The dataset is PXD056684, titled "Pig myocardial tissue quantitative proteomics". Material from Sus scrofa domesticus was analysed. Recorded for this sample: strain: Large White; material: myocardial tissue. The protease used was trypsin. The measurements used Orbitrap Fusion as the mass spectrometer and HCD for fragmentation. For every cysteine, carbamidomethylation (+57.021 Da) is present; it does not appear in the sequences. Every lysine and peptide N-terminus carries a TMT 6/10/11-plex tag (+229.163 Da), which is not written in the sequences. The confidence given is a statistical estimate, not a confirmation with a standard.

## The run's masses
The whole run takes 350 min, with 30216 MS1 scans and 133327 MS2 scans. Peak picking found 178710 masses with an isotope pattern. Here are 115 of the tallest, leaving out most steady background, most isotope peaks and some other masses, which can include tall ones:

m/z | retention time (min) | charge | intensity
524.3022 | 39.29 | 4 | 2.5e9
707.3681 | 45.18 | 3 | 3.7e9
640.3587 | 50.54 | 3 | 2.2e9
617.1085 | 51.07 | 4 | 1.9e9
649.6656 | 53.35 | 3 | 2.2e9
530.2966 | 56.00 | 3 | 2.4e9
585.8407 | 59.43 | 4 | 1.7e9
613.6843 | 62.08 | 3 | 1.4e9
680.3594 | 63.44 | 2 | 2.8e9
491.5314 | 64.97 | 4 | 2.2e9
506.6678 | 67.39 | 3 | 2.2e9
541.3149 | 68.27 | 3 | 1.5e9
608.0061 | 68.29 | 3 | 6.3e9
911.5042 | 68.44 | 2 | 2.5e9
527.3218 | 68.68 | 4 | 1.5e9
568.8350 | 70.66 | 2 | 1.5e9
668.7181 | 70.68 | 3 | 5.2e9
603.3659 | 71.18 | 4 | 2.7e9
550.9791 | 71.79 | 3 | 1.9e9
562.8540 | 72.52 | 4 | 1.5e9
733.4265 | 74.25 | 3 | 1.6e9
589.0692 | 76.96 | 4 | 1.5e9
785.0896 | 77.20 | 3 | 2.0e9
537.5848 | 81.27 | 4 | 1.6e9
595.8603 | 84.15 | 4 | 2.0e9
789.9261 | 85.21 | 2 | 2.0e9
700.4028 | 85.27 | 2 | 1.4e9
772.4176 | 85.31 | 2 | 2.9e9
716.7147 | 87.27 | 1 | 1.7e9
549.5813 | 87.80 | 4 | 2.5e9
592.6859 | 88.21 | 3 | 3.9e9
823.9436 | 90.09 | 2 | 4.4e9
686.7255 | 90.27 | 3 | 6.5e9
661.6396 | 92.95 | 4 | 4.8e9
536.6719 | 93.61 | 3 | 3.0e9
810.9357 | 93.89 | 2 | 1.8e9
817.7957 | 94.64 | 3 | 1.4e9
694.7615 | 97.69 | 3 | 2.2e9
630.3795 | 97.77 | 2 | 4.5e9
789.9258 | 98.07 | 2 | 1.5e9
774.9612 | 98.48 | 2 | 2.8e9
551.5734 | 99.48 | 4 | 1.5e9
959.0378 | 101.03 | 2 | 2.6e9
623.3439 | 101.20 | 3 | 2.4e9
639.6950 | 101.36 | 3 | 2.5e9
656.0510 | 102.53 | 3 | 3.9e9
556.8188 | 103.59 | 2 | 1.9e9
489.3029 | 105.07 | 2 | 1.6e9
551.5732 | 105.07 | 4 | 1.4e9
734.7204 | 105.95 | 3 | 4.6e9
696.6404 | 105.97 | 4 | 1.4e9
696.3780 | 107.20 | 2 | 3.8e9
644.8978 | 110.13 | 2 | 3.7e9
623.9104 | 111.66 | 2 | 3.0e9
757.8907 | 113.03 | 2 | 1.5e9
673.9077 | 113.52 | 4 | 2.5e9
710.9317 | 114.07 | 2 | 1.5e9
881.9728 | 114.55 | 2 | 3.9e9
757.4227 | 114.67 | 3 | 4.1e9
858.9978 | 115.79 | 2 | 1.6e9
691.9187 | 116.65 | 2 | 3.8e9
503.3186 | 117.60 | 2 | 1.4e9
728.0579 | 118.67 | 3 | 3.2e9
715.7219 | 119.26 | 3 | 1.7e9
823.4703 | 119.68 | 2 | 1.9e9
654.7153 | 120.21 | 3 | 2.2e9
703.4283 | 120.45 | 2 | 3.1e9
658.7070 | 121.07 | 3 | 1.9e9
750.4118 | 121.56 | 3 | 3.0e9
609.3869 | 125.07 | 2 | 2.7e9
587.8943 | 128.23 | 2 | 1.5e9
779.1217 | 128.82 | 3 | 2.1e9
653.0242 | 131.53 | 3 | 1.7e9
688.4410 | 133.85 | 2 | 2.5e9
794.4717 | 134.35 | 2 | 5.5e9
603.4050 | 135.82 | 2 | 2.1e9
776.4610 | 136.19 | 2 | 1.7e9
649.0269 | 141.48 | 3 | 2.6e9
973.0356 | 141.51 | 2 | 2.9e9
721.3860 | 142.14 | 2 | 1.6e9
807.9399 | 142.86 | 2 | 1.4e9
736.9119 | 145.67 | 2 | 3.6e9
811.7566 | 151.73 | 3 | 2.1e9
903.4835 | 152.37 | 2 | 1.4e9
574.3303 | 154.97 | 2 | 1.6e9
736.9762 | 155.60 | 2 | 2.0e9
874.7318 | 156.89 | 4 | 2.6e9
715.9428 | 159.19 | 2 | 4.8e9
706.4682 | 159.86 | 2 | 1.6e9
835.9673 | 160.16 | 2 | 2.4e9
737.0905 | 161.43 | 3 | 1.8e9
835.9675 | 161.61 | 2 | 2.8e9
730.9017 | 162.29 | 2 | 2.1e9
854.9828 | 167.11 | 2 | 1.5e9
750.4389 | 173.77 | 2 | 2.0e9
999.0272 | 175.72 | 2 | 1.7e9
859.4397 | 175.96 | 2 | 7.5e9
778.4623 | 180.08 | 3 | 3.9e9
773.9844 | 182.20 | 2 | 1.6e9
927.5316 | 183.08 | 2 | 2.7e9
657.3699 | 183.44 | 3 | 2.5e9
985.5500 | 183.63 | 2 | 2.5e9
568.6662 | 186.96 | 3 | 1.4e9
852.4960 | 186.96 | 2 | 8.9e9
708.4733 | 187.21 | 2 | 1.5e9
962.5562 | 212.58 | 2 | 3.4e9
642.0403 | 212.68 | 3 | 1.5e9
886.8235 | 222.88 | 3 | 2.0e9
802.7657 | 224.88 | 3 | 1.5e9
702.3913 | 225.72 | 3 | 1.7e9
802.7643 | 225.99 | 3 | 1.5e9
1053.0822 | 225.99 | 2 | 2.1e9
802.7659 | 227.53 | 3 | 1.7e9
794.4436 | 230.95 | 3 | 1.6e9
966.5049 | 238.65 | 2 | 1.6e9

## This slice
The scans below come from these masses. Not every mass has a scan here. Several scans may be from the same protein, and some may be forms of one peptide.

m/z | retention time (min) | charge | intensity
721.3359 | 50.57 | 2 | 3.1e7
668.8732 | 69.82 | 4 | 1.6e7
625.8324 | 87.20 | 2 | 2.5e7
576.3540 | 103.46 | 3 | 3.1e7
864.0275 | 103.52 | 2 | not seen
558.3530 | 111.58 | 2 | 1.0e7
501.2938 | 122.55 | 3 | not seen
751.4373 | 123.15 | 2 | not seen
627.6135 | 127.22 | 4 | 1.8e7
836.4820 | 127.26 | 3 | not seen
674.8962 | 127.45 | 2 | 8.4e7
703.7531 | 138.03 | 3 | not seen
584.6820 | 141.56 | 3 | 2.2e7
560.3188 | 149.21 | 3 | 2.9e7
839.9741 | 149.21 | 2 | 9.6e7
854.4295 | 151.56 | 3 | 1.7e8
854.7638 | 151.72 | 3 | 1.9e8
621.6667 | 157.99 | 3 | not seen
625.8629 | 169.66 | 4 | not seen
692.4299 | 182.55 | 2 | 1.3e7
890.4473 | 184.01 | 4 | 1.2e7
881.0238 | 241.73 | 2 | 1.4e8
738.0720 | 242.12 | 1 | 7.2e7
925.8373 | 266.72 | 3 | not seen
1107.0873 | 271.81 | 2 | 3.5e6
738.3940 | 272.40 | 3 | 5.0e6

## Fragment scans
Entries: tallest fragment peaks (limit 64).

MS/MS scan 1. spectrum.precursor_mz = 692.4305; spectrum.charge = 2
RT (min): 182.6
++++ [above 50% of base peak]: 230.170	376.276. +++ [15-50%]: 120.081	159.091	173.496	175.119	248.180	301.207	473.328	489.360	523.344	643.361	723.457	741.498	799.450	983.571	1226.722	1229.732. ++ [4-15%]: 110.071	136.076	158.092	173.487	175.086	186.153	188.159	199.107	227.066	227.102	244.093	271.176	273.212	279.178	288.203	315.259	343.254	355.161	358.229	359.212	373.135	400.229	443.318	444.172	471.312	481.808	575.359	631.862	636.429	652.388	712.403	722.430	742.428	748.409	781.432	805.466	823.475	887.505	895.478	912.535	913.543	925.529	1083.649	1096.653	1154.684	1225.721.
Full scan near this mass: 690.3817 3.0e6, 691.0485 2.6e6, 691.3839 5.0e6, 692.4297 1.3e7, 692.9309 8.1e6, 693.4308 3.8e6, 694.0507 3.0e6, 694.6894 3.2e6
Fragment ions: y1-NH3+ = 158.092, y1+ = 175.119, whole tag = 230.170, y2-NH3+ = 271.176, a1+ = 273.212, y2+ = 288.203, b1+ = 301.207, b2+ = 358.229, a3+ = 443.318, b3+ = 471.312, b5+ = 643.361, y7+ = 741.498, b6+ = 742.428, b7+ = 799.450, b8+ = 912.535, y9+ = 913.543, b9+ = 983.571, y11+ = 1083.649, b10+ = 1096.653
Match: AGLGDVGLALLR
Conf.: 0.99

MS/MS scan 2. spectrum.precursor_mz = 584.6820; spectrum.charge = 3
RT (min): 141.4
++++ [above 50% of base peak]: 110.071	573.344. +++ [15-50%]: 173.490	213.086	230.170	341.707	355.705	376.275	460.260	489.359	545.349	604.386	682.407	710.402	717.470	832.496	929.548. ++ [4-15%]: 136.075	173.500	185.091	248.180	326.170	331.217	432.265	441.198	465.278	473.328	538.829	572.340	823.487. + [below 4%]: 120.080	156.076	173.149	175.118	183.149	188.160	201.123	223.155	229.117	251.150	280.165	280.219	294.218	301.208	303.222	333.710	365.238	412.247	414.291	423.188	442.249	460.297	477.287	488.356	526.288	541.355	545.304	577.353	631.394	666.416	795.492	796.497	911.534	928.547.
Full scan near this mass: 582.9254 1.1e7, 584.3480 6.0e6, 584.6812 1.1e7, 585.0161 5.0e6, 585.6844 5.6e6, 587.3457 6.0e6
Fragment ions: imm H = 110.071, int(PD-CO) = 185.091, int(DL-CO) = 201.123, int(PD) = 213.086, int(LH-CO) = 223.155, int(DL) = 229.117, whole tag = 230.170, int(LH) = 251.150, a1+ = 303.222, int(IPD) = 326.170, b1+ = 331.217, b4++ = 355.705, y1+ = 376.275, b5++ = 412.247, a2+ = 432.265, int(PDLD) = 441.198, b2-H2O+ = 442.249, b2+ = 460.260, y6++ = 465.278, y2+ = 489.359, a3+ = 545.349, b3+ = 573.344, y3+ = 604.386, a4+ = 682.407, b4+ = 710.402, y4+ = 717.470, a5+ = 795.492, b5+ = 823.487, y5+ = 832.496, y6-H2O+ = 911.534, y6+ = 929.548
Match: TELHIPDLDLK
Conf.: 0.99

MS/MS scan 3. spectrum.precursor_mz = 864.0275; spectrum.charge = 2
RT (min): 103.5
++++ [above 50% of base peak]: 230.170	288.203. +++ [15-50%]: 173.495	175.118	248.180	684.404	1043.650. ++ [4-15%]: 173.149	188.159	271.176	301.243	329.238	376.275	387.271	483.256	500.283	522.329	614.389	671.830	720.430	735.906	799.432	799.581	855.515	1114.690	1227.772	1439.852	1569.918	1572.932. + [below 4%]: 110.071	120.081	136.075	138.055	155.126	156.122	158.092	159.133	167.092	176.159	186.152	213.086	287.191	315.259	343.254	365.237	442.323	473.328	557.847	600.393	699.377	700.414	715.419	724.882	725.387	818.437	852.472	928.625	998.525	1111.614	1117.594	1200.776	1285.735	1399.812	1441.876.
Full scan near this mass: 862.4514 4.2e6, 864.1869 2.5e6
Fragment ions: y1-NH3+ = 158.092, y1+ = 175.118, int(PD) = 213.086, whole tag = 230.170, y2-NH3+ = 271.176, y2+ = 288.203, a1+ = 301.243, b1+ = 329.238, b2+ = 442.323, y4-NH3+ = 483.256, y4+ = 500.283, b5++ = 522.329, b6++ = 557.847, int(LKE) = 600.393, b7++ = 614.389, y6+ = 684.404, int(LKED) = 715.419, b9++ = 720.430, y7+ = 799.432, b3+ = 799.581, p-NH3++ = 855.515, b4+ = 928.625, b5+ = 1043.650, b6+ = 1114.690, b7+ = 1227.772, y9+ = 1285.735, b9+ = 1439.852
Match: VLKEDALPDLR
Conf.: 0.99

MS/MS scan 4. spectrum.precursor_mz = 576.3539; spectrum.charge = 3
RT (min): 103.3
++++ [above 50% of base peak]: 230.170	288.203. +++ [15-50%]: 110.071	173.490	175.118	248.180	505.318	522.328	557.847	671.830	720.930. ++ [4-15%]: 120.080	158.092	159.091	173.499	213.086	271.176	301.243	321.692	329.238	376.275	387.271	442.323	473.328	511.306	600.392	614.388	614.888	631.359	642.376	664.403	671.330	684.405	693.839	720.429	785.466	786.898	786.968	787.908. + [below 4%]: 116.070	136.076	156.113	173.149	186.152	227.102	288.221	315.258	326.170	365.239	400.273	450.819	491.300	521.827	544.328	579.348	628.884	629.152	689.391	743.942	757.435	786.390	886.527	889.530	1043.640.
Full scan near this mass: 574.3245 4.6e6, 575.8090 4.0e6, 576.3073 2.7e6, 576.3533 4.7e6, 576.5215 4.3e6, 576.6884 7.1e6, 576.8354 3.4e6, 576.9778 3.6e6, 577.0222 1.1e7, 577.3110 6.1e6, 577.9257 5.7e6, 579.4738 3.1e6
Same neutral mass as scan 3, at another charge and at about the same time. Recurring here: that scan's b5+, b5++, b6++, b7++, b9++, y1+, y2+ and y6+.
Fragment ions: y1-NH3+ = 158.092, y1+ = 175.118, int(PD) = 213.086, whole tag = 230.170, y2-NH3+ = 271.176, y2+ = 288.203, a1+ = 301.243, int(LPD) = 326.170, b1+ = 329.238, b2+ = 442.323, b5++ = 522.328, b6++ = 557.847, int(LKE) = 600.392, b7++ = 614.388, b7++ iso1 = 614.888, y6+ = 684.405, b9++ = 720.429, b9++ iso1 = 720.930, b5+ = 1043.640
Match: VLKEDALPDLR
Conf.: 0.99

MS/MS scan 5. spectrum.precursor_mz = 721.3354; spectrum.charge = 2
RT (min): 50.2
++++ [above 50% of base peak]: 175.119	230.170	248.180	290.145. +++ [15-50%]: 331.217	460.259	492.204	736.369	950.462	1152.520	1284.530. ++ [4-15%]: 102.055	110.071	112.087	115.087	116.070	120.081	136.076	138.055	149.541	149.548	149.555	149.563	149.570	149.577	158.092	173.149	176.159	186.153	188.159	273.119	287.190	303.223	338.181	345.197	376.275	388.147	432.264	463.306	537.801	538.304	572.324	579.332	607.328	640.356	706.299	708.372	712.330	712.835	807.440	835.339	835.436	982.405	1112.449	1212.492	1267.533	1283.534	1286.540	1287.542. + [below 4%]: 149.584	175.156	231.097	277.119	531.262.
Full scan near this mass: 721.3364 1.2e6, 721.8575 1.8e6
Fragment ions: imm E = 102.055, imm R-NH3 = 112.087, imm F = 120.081, y1-NH3+ = 158.092, y1+ = 175.119, whole tag = 230.170, y2-NH3+ = 273.119, int(EF) = 277.119, y2+ = 290.145, a1+ = 303.223, b1+ = 331.217, y3-NH3+ = 388.147, a2+ = 432.264, b2+ = 460.259, y4+ = 492.204, a3+ = 579.332, b3+ = 607.328, y6+ = 706.299, a4+ = 708.372, p-H2O++ = 712.330, p-H2O++ iso1 = 712.835, b4+ = 736.369, a5+ = 807.440, y7+ = 835.339, b5+ = 835.436, b6+ = 950.462, y8+ = 982.405, b8+ = 1152.520
Match: TEFEVDSDDR
Conf.: 0.99

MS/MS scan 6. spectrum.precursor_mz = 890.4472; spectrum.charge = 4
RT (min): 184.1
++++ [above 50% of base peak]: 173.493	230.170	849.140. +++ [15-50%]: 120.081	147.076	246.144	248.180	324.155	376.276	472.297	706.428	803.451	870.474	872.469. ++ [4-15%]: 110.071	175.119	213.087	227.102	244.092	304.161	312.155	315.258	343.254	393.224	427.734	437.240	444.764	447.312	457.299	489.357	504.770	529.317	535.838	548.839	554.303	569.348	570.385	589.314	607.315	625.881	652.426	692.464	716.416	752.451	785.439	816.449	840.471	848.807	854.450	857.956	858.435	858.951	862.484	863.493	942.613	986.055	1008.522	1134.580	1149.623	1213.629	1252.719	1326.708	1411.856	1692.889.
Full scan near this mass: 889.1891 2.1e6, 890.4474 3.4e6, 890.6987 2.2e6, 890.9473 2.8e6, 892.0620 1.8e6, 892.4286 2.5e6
Fragment ions: imm F = 120.081, y1+ = 147.076, whole tag = 230.170, y2+ = 246.144, int(PDV) = 312.155, a1+ = 315.258, int(PPE) = 324.155, b1+ = 343.254, int(PPEL) = 437.240, b2+ = 472.297, b3+ = 569.348, b4+ = 716.416, b5-H2O+ = 785.439, b5+ = 803.451, int(PDVM[+15.9949]K) = 816.449, b6-H2O+ = 872.469, b9+ = 1213.629, b10+ = 1326.708
Match: IEPFSSPPELPDVM[+15.9949]KPQDSGSSANEQAVQ
Conf.: 0.90

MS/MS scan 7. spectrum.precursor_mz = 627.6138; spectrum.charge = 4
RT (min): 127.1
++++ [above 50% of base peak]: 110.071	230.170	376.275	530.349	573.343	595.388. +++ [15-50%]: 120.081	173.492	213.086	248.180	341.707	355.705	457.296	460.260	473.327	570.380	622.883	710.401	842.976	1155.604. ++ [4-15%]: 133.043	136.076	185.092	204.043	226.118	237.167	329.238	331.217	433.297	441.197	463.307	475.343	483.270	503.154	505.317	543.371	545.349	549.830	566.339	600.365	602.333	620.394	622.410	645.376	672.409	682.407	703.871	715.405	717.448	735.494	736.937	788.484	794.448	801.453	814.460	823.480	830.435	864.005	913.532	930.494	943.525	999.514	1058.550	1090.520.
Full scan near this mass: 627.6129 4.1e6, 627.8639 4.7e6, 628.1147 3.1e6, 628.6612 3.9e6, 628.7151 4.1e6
Against scan 2, this peptide measures about 755.40 Da heavier. Shared peaks include that scan's b1+, b2+, b3+, b4+, b4++, b5+ and y1+. Moved by the same mass, divided by the ion's charge: scan 2's y6++ to 842.976 (y11++ here).
Fragment ions: imm H = 110.071, int(PD-CO) = 185.092, int(PD) = 213.086, whole tag = 230.170, b1+ = 331.217, b4++ = 355.705, y1+ = 376.275, y2+ = 433.297, int(PDLD) = 441.197, b2+ = 460.260, y3+ = 530.349, a3+ = 545.349, y6++ = 566.339, b3+ = 573.343, int(KED) = 602.333, y7++ = 622.883, y4+ = 645.376, a4+ = 682.407, b4+ = 710.401, y9++ = 736.937, y10++ = 794.448, b5+ = 823.480, y11++ = 842.976
Match: TELHIPDLDLKEDPGK
Conf.: 0.99

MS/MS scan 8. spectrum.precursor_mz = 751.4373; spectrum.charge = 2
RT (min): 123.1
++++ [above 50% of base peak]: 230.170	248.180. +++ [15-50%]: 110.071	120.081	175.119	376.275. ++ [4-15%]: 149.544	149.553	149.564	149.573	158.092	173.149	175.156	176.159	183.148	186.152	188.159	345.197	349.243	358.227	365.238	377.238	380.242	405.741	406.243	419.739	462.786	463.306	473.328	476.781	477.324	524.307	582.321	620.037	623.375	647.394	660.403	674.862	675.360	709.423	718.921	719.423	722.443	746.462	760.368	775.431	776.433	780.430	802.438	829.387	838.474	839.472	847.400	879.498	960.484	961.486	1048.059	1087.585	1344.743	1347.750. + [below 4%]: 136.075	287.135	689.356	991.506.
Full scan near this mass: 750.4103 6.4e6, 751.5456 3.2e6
Fragment ions: imm F = 120.081, whole tag = 230.170, a1+ = 349.243, y1+ = 376.275, b1+ = 377.238, y2+ = 477.324, b2+ = 524.307, b3+ = 623.375, b4+ = 722.443, y5+ = 780.430, y6+ = 879.498
Match: FFVVSSETK
Conf.: 0.99
Likely co-fragmented peptide: QAESDSLVVTSEDGITTIR (3+), giving y1+ = 175.119, y6+ = 660.403, b5+ = 760.368, y7+ = 775.431, b6+ = 847.400, b7+ = 960.484, y9+ = 991.506

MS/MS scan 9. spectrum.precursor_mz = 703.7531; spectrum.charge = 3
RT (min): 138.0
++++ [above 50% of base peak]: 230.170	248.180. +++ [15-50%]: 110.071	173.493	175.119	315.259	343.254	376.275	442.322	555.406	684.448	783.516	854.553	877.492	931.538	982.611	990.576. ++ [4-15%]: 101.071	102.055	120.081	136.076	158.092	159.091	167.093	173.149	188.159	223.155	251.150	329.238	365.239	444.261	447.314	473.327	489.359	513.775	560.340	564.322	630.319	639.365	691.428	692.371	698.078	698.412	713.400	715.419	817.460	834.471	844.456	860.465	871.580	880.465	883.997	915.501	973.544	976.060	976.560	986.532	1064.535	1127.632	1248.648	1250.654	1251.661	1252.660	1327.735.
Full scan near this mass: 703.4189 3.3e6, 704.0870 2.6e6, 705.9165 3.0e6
Fragment ions: imm E = 102.055, y1-NH3+ = 158.092, y1+ = 175.119, whole tag = 230.170, a1+ = 315.259, b1+ = 343.254, b2+ = 442.322, p-NH3+++ = 698.078, p-NH3+++ iso1 = 698.412, y12++ = 834.471, b6+ = 854.553, y13++ = 883.997
Match: IVEGILKRPPDEQ[+0.9840]R
Conf.: 0.55
Not ruled out: something unlisted (0.45)

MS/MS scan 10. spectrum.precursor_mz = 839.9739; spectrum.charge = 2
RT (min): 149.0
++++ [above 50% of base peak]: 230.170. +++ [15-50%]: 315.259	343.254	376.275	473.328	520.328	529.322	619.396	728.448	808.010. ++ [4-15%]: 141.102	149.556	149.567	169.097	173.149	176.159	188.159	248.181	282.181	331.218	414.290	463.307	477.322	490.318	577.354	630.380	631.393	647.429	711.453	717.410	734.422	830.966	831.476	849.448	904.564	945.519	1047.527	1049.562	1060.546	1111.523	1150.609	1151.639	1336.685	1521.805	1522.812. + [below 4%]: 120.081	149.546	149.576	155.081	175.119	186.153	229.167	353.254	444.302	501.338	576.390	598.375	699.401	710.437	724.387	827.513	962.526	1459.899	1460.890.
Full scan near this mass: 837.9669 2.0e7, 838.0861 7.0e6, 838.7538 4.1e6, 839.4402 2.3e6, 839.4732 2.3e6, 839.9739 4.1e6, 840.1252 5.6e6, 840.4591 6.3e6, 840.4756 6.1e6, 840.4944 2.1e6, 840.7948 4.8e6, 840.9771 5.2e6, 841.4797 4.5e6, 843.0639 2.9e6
Fragment ions: whole tag = 230.170, a1+ = 315.259, b1+ = 343.254, y1+ = 376.275, y2+ = 463.307, a2+ = 501.338, y3+ = 520.328, y4+ = 619.396, b3+ = 630.380, b4-H2O+ = 699.401, b4+ = 717.410, y5+ = 734.422, p-H2O++ = 830.966, y6+ = 849.448, b6+ = 945.519, y7+ = 962.526, y8+ = 1049.562, b7+ = 1060.546, y9+ = 1150.609, y10+ = 1336.685
Match: IWTSIDDVGSK
Conf.: 0.99
Likely co-fragmented peptide: IYAM[+15.9949]NSEGIGEPALVPGTPK (3+), giving y2+ = 473.328, b3+ = 577.354, y4+ = 631.393, b4+ = 724.387, y5+ = 728.448, y6+ = 827.513, b8+ = 1111.523

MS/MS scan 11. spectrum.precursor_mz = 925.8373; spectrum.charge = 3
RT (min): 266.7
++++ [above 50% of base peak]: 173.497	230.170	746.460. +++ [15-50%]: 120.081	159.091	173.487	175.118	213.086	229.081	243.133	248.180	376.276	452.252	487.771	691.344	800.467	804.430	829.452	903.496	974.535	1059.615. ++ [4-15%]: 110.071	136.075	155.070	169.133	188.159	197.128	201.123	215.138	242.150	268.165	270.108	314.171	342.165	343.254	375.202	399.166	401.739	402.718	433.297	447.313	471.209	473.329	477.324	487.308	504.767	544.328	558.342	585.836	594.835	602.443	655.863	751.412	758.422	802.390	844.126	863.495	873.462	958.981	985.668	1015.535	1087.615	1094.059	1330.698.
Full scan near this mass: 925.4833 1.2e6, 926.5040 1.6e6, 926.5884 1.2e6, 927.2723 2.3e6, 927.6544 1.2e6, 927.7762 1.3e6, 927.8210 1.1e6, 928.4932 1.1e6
Fragment ions: imm W = 159.091, whole tag = 230.170, y1+ = 376.276, int(PDW) = 399.166, y2+ = 477.324, b5+ = 691.344, y5+ = 746.460, b6+ = 804.430, b7+ = 903.496, b8+ = 974.535, b9+ = 1087.615, y9+ = 1330.698
Match: TSESGLVALTASVPDWWPTATK
Conf.: 0.90

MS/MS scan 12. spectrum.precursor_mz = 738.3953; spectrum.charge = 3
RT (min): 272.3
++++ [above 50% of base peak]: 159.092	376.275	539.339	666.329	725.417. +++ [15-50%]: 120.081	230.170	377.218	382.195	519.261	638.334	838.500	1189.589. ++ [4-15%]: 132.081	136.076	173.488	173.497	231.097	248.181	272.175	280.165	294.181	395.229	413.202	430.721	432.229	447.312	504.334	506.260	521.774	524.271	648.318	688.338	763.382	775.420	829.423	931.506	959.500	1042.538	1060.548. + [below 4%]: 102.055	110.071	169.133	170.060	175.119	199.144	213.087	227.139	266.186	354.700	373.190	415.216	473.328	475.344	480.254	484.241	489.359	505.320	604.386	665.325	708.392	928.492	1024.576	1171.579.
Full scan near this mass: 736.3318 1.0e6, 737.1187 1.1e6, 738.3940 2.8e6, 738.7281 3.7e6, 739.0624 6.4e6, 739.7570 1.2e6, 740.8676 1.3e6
Fragment ions: imm E = 102.055, imm F = 120.081, imm Y = 136.076, imm W = 159.092, int(TE-H2O) = 213.087, whole tag = 230.170, int(TE) = 231.097, int(PPV) = 294.181, y3-NH3++ = 354.700, y1+ = 376.275, int(PPVT) = 395.229, b2+ = 432.229, b3+ = 519.261, int(PPVTE) = 524.271, y2+ = 539.339, a4+ = 638.334, b4-H2O+ = 648.318, b4+ = 666.329, y3-NH3+ = 708.392, y3+ = 725.417, b5+ = 763.382, y4+ = 838.500, a7+ = 931.506, b7+ = 959.500, y5+ = 1024.576, b8-H2O+ = 1042.538, b8+ = 1060.548, b9-H2O+ = 1171.579, b9+ = 1189.589
Match: SDSFPPVTEWLWYK
Conf.: 0.99

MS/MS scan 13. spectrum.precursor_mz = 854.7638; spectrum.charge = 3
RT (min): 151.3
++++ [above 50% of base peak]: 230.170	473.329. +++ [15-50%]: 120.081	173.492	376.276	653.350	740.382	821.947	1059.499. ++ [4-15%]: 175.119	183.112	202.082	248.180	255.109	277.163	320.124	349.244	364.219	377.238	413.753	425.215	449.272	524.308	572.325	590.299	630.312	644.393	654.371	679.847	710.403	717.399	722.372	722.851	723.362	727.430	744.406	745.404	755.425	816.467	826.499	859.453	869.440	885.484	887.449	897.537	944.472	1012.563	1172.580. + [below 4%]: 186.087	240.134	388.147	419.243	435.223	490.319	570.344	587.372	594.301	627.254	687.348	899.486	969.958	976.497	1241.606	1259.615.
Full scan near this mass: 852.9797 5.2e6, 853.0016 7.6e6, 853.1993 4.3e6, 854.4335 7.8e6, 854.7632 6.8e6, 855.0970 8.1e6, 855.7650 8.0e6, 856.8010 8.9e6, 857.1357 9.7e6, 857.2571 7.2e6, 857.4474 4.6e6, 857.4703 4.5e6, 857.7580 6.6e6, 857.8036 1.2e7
Fragment ions: whole tag = 230.170, y1+ = 376.276, y2+ = 473.329, y3-NH3+ = 570.344, y3+ = 587.372, b4-H2O+ = 630.312, y9++ = 722.372
Match: AMTDCGRPHREM[+15.9949]RMNPK isolated at M+1
Conf.: 0.45
Not ruled out: AMTDCGRPHREMRM[+15.9949]NPK isolated at M+1 (0.20); AMTDCGRP[+15.9949]HREMRMNPK isolated at M+1 (0.05); something unlisted (0.30)

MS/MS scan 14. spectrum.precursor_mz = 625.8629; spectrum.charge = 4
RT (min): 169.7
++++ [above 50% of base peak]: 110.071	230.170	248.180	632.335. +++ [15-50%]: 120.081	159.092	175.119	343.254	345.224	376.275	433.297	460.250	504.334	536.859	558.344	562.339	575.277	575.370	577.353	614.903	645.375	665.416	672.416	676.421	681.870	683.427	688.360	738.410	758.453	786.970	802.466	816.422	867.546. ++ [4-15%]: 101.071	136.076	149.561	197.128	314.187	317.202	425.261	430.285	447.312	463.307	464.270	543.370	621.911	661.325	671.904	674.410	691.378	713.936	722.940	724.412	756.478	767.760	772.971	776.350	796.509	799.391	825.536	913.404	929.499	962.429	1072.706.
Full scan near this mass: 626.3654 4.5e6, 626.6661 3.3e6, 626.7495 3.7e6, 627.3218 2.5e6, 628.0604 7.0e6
Fragment ions: imm Q = 101.071, whole tag = 230.170, b1+ = 343.254, y1+ = 376.275, y2+ = 433.297, y3+ = 504.334, y4-NH3+ = 558.344, y4+ = 575.370, b5-H2O+ = 665.416, b5+ = 683.427, b6+ = 796.509, b7+ = 867.546
Match: LPVGSIAPGTSVLTESGQAAGK isolated at M+2
Conf.: 0.90

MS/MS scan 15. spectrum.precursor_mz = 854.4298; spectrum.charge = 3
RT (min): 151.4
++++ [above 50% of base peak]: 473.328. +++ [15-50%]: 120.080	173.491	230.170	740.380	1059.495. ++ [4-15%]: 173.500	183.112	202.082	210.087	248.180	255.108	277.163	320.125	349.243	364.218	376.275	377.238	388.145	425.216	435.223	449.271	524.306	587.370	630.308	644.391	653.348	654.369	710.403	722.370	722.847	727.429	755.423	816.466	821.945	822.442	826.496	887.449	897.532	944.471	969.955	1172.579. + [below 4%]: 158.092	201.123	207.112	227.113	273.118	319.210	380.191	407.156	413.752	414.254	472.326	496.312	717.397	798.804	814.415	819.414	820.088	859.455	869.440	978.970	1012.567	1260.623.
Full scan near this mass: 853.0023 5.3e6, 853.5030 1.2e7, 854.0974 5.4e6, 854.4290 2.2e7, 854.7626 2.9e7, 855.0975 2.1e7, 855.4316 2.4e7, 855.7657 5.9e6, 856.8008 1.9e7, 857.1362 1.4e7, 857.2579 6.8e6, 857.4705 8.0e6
Fragment ions: whole tag = 230.170, y1+ = 376.275, y2+ = 473.328, y3+ = 587.370, b4-H2O+ = 630.308, y9++ = 722.370, b14-H2O++ = 978.970
Match: AMTDCGRPHREM[+15.9949]RMNPK
Conf.: 0.35
Not ruled out: AMTDCGRPHREMRM[+15.9949]NPK (0.15); something unlisted (0.50)

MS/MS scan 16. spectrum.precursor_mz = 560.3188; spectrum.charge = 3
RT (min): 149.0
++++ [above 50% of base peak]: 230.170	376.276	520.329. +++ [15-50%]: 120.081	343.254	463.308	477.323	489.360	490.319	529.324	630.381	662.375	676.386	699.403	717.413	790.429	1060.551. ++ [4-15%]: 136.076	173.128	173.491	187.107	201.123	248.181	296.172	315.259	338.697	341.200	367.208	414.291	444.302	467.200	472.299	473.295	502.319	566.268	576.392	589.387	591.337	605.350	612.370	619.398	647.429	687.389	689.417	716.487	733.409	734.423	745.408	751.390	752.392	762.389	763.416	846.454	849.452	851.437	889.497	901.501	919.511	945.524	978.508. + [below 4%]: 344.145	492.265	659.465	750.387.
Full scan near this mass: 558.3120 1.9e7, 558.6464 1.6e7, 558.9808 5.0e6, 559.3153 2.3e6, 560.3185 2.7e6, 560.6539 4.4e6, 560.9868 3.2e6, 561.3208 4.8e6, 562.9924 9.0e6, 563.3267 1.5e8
Same neutral mass as scan 10, at another charge and at about the same time. Recurring here: scan 10's b6+, b7+, y1+, y2+, y3+, y4+, y5+ and y6+.
Fragment ions: int(SI-CO) = 173.128, int(SI) = 201.123, whole tag = 230.170, a1+ = 315.259, b1+ = 343.254, int(IDD) = 344.145, y1+ = 376.276, y2+ = 463.308, y3-H2O+ = 502.319, y3+ = 520.329, b3-H2O+ = 612.370, y4+ = 619.398, b3+ = 630.381, a4+ = 689.417, b4-H2O+ = 699.403, b4+ = 717.413, y5+ = 734.423, y6+ = 849.452, b6+ = 945.524, b7+ = 1060.551
Match: IWTSIDDVGSK
Conf.: 0.99
Likely co-fragmented peptide: TLM[+15.9949]ALGSLAVTK (3+), giving b2+ = 444.302, y2+ = 477.323, y3+ = 576.392, b3+ = 591.337, y4+ = 647.429, b4+ = 662.375, b7+ = 919.511

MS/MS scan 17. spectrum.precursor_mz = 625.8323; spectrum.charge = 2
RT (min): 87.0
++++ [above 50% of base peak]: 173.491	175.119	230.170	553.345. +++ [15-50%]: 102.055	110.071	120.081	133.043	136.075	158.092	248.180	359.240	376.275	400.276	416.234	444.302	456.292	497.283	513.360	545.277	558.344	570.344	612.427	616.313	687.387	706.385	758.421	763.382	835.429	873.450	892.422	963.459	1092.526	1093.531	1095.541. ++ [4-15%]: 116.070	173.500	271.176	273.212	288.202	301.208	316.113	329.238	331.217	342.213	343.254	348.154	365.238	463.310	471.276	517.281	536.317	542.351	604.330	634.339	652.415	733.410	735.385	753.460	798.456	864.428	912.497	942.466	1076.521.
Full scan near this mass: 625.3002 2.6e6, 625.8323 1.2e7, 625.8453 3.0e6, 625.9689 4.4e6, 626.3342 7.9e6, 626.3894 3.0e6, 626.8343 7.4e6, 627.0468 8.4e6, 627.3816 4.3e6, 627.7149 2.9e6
Fragment ions: imm E = 102.055, imm F = 120.081, y1-NH3+ = 158.092, y1+ = 175.119, whole tag = 230.170, y2-NH3+ = 271.176, a1+ = 273.212, y2+ = 288.202, b1+ = 301.208, int(DEA) = 316.113, y3-NH3+ = 342.213, int(EAF) = 348.154, y3+ = 359.240, b2+ = 416.234, a3+ = 517.281, b3+ = 545.277, b4+ = 616.313, y6+ = 706.385, a5+ = 735.385, b5+ = 763.382, y7+ = 835.429, a6+ = 864.428, b6+ = 892.422, b7+ = 963.459
Match: ADEAFEALR
Conf.: 0.99

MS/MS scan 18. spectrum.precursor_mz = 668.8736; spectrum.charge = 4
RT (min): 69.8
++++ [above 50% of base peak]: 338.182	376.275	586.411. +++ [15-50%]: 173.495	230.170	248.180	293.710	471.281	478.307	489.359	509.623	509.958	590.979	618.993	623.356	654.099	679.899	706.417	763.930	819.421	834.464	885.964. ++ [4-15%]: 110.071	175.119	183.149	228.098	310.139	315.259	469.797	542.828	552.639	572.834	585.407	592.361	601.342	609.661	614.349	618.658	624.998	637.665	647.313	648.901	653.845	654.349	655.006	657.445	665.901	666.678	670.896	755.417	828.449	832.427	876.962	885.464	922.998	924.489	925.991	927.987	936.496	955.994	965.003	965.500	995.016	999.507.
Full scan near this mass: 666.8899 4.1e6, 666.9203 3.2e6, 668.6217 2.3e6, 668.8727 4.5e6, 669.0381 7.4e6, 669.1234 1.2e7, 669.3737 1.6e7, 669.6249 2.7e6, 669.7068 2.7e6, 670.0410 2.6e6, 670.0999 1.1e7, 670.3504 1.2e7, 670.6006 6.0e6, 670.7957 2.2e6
Fragment ions: whole tag = 230.170, y3++ = 293.710, y1+ = 376.275, b4-NH3++ = 469.797, b8+++ = 471.281, b4++ = 478.307, y2+ = 489.359, b9+++ = 509.623, b9+++ iso1 = 509.958, b5++ = 542.828, b10+++ = 552.639, y3+ = 586.411, b11+++ = 590.979, b6++ = 592.361, b7++ = 648.901, y4+ = 657.445, b8++ = 706.417, b9-NH3++ = 755.417, b9++ = 763.930, b10++ = 828.449, b11-H2O++ = 876.962, b11++ = 885.964, b12++ = 936.496, b13-H2O++ = 955.994, b13++ = 965.003, b13++ iso1 = 965.500, b14-H2O++ = 999.507
Match: RKPDEVLDDEDTGSAPLK
Conf.: 0.99

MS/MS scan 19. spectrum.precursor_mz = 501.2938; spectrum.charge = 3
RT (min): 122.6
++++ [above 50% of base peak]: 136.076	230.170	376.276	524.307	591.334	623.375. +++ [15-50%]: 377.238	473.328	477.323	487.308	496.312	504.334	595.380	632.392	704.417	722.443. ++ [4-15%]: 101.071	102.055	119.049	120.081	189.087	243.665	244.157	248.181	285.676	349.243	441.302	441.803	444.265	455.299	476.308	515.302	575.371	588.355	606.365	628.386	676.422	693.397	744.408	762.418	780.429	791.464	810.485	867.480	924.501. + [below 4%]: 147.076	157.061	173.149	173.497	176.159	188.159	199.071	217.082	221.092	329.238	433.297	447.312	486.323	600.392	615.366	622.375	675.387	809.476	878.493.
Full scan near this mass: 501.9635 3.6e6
Same neutral mass as scan 8, at another charge. Recurring here: that scan's b1+, b2+, b3+, b4+, y1+, y2+ and y5+.
Fragment ions: imm E = 102.055, imm F = 120.081, int(SE-CO) = 189.087, int(SE-H2O) = 199.071, int(SE) = 217.082, whole tag = 230.170, a1+ = 349.243, y1+ = 376.276, b1+ = 377.238, y2+ = 477.323, a2+ = 496.312, b2+ = 524.307, y3-H2O+ = 588.355, a3+ = 595.380, y3+ = 606.365, b3+ = 623.375, y4-H2O+ = 675.387, y4+ = 693.397, b4+ = 722.443, y5-H2O+ = 762.418, y5+ = 780.429, b5-H2O+ = 791.464, b5+ = 809.476, b6-H2O+ = 878.493
Match: FFVVSSETK
Conf.: 0.99
Likely co-fragmented peptide: FVDLYGAQK (3+), giving b2+ = 476.308, y2+ = 504.334, y3+ = 575.371, b3+ = 591.334, y4+ = 632.392, b4+ = 704.417, b5+ = 867.480, b6+ = 924.501

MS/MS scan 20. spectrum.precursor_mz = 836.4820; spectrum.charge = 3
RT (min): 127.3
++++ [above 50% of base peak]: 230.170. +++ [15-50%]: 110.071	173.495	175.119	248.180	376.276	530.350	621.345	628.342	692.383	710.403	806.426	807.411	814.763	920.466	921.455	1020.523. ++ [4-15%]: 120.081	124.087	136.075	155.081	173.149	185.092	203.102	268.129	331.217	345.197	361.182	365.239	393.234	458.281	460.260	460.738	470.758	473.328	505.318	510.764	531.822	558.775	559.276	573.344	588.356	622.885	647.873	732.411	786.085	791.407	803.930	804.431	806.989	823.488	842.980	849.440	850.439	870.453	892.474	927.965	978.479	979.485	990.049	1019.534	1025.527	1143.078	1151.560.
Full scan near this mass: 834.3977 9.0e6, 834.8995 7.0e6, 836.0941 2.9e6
The same neutral mass as scan 7, at another charge and at about the same time. The peaks in common include scan 7's b2+, b3+, b4+, b5+, y1+, y3+, y7++ and y11++.
Fragment ions: imm H = 110.071, whole tag = 230.170, b1+ = 331.217, y1+ = 376.276, b2+ = 460.260, y3+ = 530.350, b3+ = 573.344, y7++ = 622.885, b4+ = 710.403, b5+ = 823.488, y11++ = 842.980
Match: TELHIPDLDLKEDPGK
Conf.: 0.90
Not ruled out: TELHIPDLDLKEDGPK (0.05)

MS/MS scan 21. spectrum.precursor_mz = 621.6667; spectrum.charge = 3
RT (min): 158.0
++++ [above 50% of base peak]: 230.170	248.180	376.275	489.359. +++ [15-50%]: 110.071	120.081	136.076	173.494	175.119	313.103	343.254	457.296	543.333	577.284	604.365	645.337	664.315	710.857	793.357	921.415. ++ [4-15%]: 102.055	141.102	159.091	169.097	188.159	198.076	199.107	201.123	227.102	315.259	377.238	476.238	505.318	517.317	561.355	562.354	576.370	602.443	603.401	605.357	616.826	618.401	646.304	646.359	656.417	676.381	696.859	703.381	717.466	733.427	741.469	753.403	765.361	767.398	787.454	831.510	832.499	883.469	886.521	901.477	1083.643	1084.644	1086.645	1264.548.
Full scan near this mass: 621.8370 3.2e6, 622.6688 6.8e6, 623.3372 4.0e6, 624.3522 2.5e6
Fragment ions: no assignments
Match: unknown

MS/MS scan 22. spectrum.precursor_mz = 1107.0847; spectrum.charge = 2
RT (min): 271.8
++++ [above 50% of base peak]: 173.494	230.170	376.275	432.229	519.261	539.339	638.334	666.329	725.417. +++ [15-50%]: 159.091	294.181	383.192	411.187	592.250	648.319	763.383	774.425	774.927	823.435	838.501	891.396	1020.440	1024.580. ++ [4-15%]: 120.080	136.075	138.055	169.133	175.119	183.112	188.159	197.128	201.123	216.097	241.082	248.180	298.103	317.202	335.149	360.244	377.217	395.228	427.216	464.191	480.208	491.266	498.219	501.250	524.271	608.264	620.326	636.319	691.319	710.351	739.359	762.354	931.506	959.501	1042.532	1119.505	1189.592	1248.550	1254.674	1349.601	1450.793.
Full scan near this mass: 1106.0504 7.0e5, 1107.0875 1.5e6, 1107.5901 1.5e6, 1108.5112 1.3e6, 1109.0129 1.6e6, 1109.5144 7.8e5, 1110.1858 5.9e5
The same neutral mass as scan 12, at another charge. The peaks in common include scan 12's b5+, b7+, b9+, y1+, y2+, y3+, y4+ and y5+.
Fragment ions: imm F = 120.080, imm Y = 136.075, imm W = 159.091, int(PV-CO) = 169.133, int(VT-H2O) = 183.112, int(PV) = 197.128, int(VT) = 201.123, whole tag = 230.170, int(PPV) = 294.181, b1+ = 317.202, y1+ = 376.275, int(PPVT) = 395.228, int(PVTE) = 427.216, b2+ = 432.229, a3+ = 491.266, b3-H2O+ = 501.250, b3+ = 519.261, int(PPVTE) = 524.271, y2+ = 539.339, a4+ = 638.334, b4-H2O+ = 648.319, b4+ = 666.329, int(PPVTEW) = 710.351, y3+ = 725.417, b5+ = 763.383, y10++ = 774.425, y10++ iso1 = 774.927, y4+ = 838.501, a7+ = 931.506, b7+ = 959.501, y5+ = 1024.580, b8-H2O+ = 1042.532, b9+ = 1189.592, y7+ = 1254.674, y9+ = 1450.793
Match: SDSFPPVTEWLWYK
Conf.: 0.99

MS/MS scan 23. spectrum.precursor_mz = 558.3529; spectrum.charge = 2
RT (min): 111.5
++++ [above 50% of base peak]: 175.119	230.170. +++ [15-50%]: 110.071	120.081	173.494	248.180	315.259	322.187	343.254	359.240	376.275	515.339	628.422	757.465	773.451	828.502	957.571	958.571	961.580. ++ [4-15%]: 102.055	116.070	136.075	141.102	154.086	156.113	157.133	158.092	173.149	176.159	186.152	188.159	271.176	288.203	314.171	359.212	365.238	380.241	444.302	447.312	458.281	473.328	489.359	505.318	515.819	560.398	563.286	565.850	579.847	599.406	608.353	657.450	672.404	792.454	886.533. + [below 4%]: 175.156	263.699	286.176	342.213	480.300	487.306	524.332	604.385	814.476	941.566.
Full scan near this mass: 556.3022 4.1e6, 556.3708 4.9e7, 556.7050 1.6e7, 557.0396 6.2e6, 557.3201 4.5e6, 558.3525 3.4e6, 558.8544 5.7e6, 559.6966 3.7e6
Fragment ions: imm E = 102.055, y1-NH3+ = 158.092, y1+ = 175.119, whole tag = 230.170, y2-NH3+ = 271.176, int(TAL) = 286.176, y2+ = 288.203, int(ALE) = 314.171, a1+ = 315.259, y3-NH3+ = 342.213, b1+ = 343.254, y3+ = 359.240, b2+ = 444.302, b3+ = 515.339, b4+ = 628.422, y6+ = 672.404, b5+ = 757.465, y7+ = 773.451, b6+ = 828.502
Match: ITALEALR
Conf.: 0.99

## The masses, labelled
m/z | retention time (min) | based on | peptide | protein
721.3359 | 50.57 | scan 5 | TEFEVDSDDR | BSG
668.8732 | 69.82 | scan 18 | RKPDEVLDDEDTGSAPLK | BSG
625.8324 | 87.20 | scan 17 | ADEAFEALR | Elongin-B (A0A8D1YA43)
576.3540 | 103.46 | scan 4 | VLKEDALPDLR | BSG
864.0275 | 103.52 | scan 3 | VLKEDALPDLR | BSG
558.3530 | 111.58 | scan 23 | ITALEALR | ATAD3A
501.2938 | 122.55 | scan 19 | FFVVSSETK | BSG
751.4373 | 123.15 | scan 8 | FFVVSSETK | BSG
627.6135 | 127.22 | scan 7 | TELHIPDLDLKEDPGK | BSG
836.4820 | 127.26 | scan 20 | TELHIPDLDLKEDPGK | BSG
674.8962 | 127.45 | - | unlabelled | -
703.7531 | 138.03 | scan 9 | IVEGILKRPPDEQ[+0.9840]R (uncertain) | Elongin-B (A0A8D1YA43), if the peptide is right
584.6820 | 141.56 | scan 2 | TELHIPDLDLK | BSG
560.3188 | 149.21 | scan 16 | IWTSIDDVGSK | BSG
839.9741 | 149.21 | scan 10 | IWTSIDDVGSK | BSG
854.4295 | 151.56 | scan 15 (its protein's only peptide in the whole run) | AMTDCGRPHREM[+15.9949]RMNPK (only a guess) | DNAH5, if the peptide is right (rests on one peptide)
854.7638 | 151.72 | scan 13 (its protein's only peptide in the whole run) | AMTDCGRPHREM[+15.9949]RMNPK isolated at M+1 (only a guess) | DNAH5, if the peptide is right (rests on one peptide)
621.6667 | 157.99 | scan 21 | unlabelled | -
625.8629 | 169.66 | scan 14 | LPVGSIAPGTSVLTESGQAAGK isolated at M+2 | Iron-sulfur cluster assembly factor IBA57, mitochondrial (A0A8D0PF45)
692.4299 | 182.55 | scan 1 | AGLGDVGLALLR | Iron-sulfur cluster assembly factor IBA57, mitochondrial (A0A8D0PF45)
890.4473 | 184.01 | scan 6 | IEPFSSPPELPDVM[+15.9949]KPQDSGSSANEQAVQ | Elongin-B (A0A8D1YA43)
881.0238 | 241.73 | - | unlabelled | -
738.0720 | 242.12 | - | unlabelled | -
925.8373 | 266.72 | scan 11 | TSESGLVALTASVPDWWPTATK | Iron-sulfur cluster assembly factor IBA57, mitochondrial (A0A8D0PF45)
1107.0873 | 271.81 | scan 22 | SDSFPPVTEWLWYK | BSG
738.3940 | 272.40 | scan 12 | SDSFPPVTEWLWYK | BSG

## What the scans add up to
- Scans 1, 11 and 14: 3 peptides of Iron-sulfur cluster assembly factor IBA57, mitochondrial (A0A8D0PF45). These scans cover residues 322-343, 346-357 and 369-390 of its 390 residues.
- Scans 2, 3, 4, 5, 7, 8, 10, 12, 16, 18, 19, 20 and 22: 8 peptides of Basigin (BSG, A0A0B8RT65). These scans cover residues 26-36, 61-81, 128-141, 158-182 and 233-250 of its 269 residues.
- Scans 6 and 17: 2 peptides of Elongin-B (A0A8D1YA43). These scans cover residues 191-228 of its 228 residues. Scan 9 may belong here too.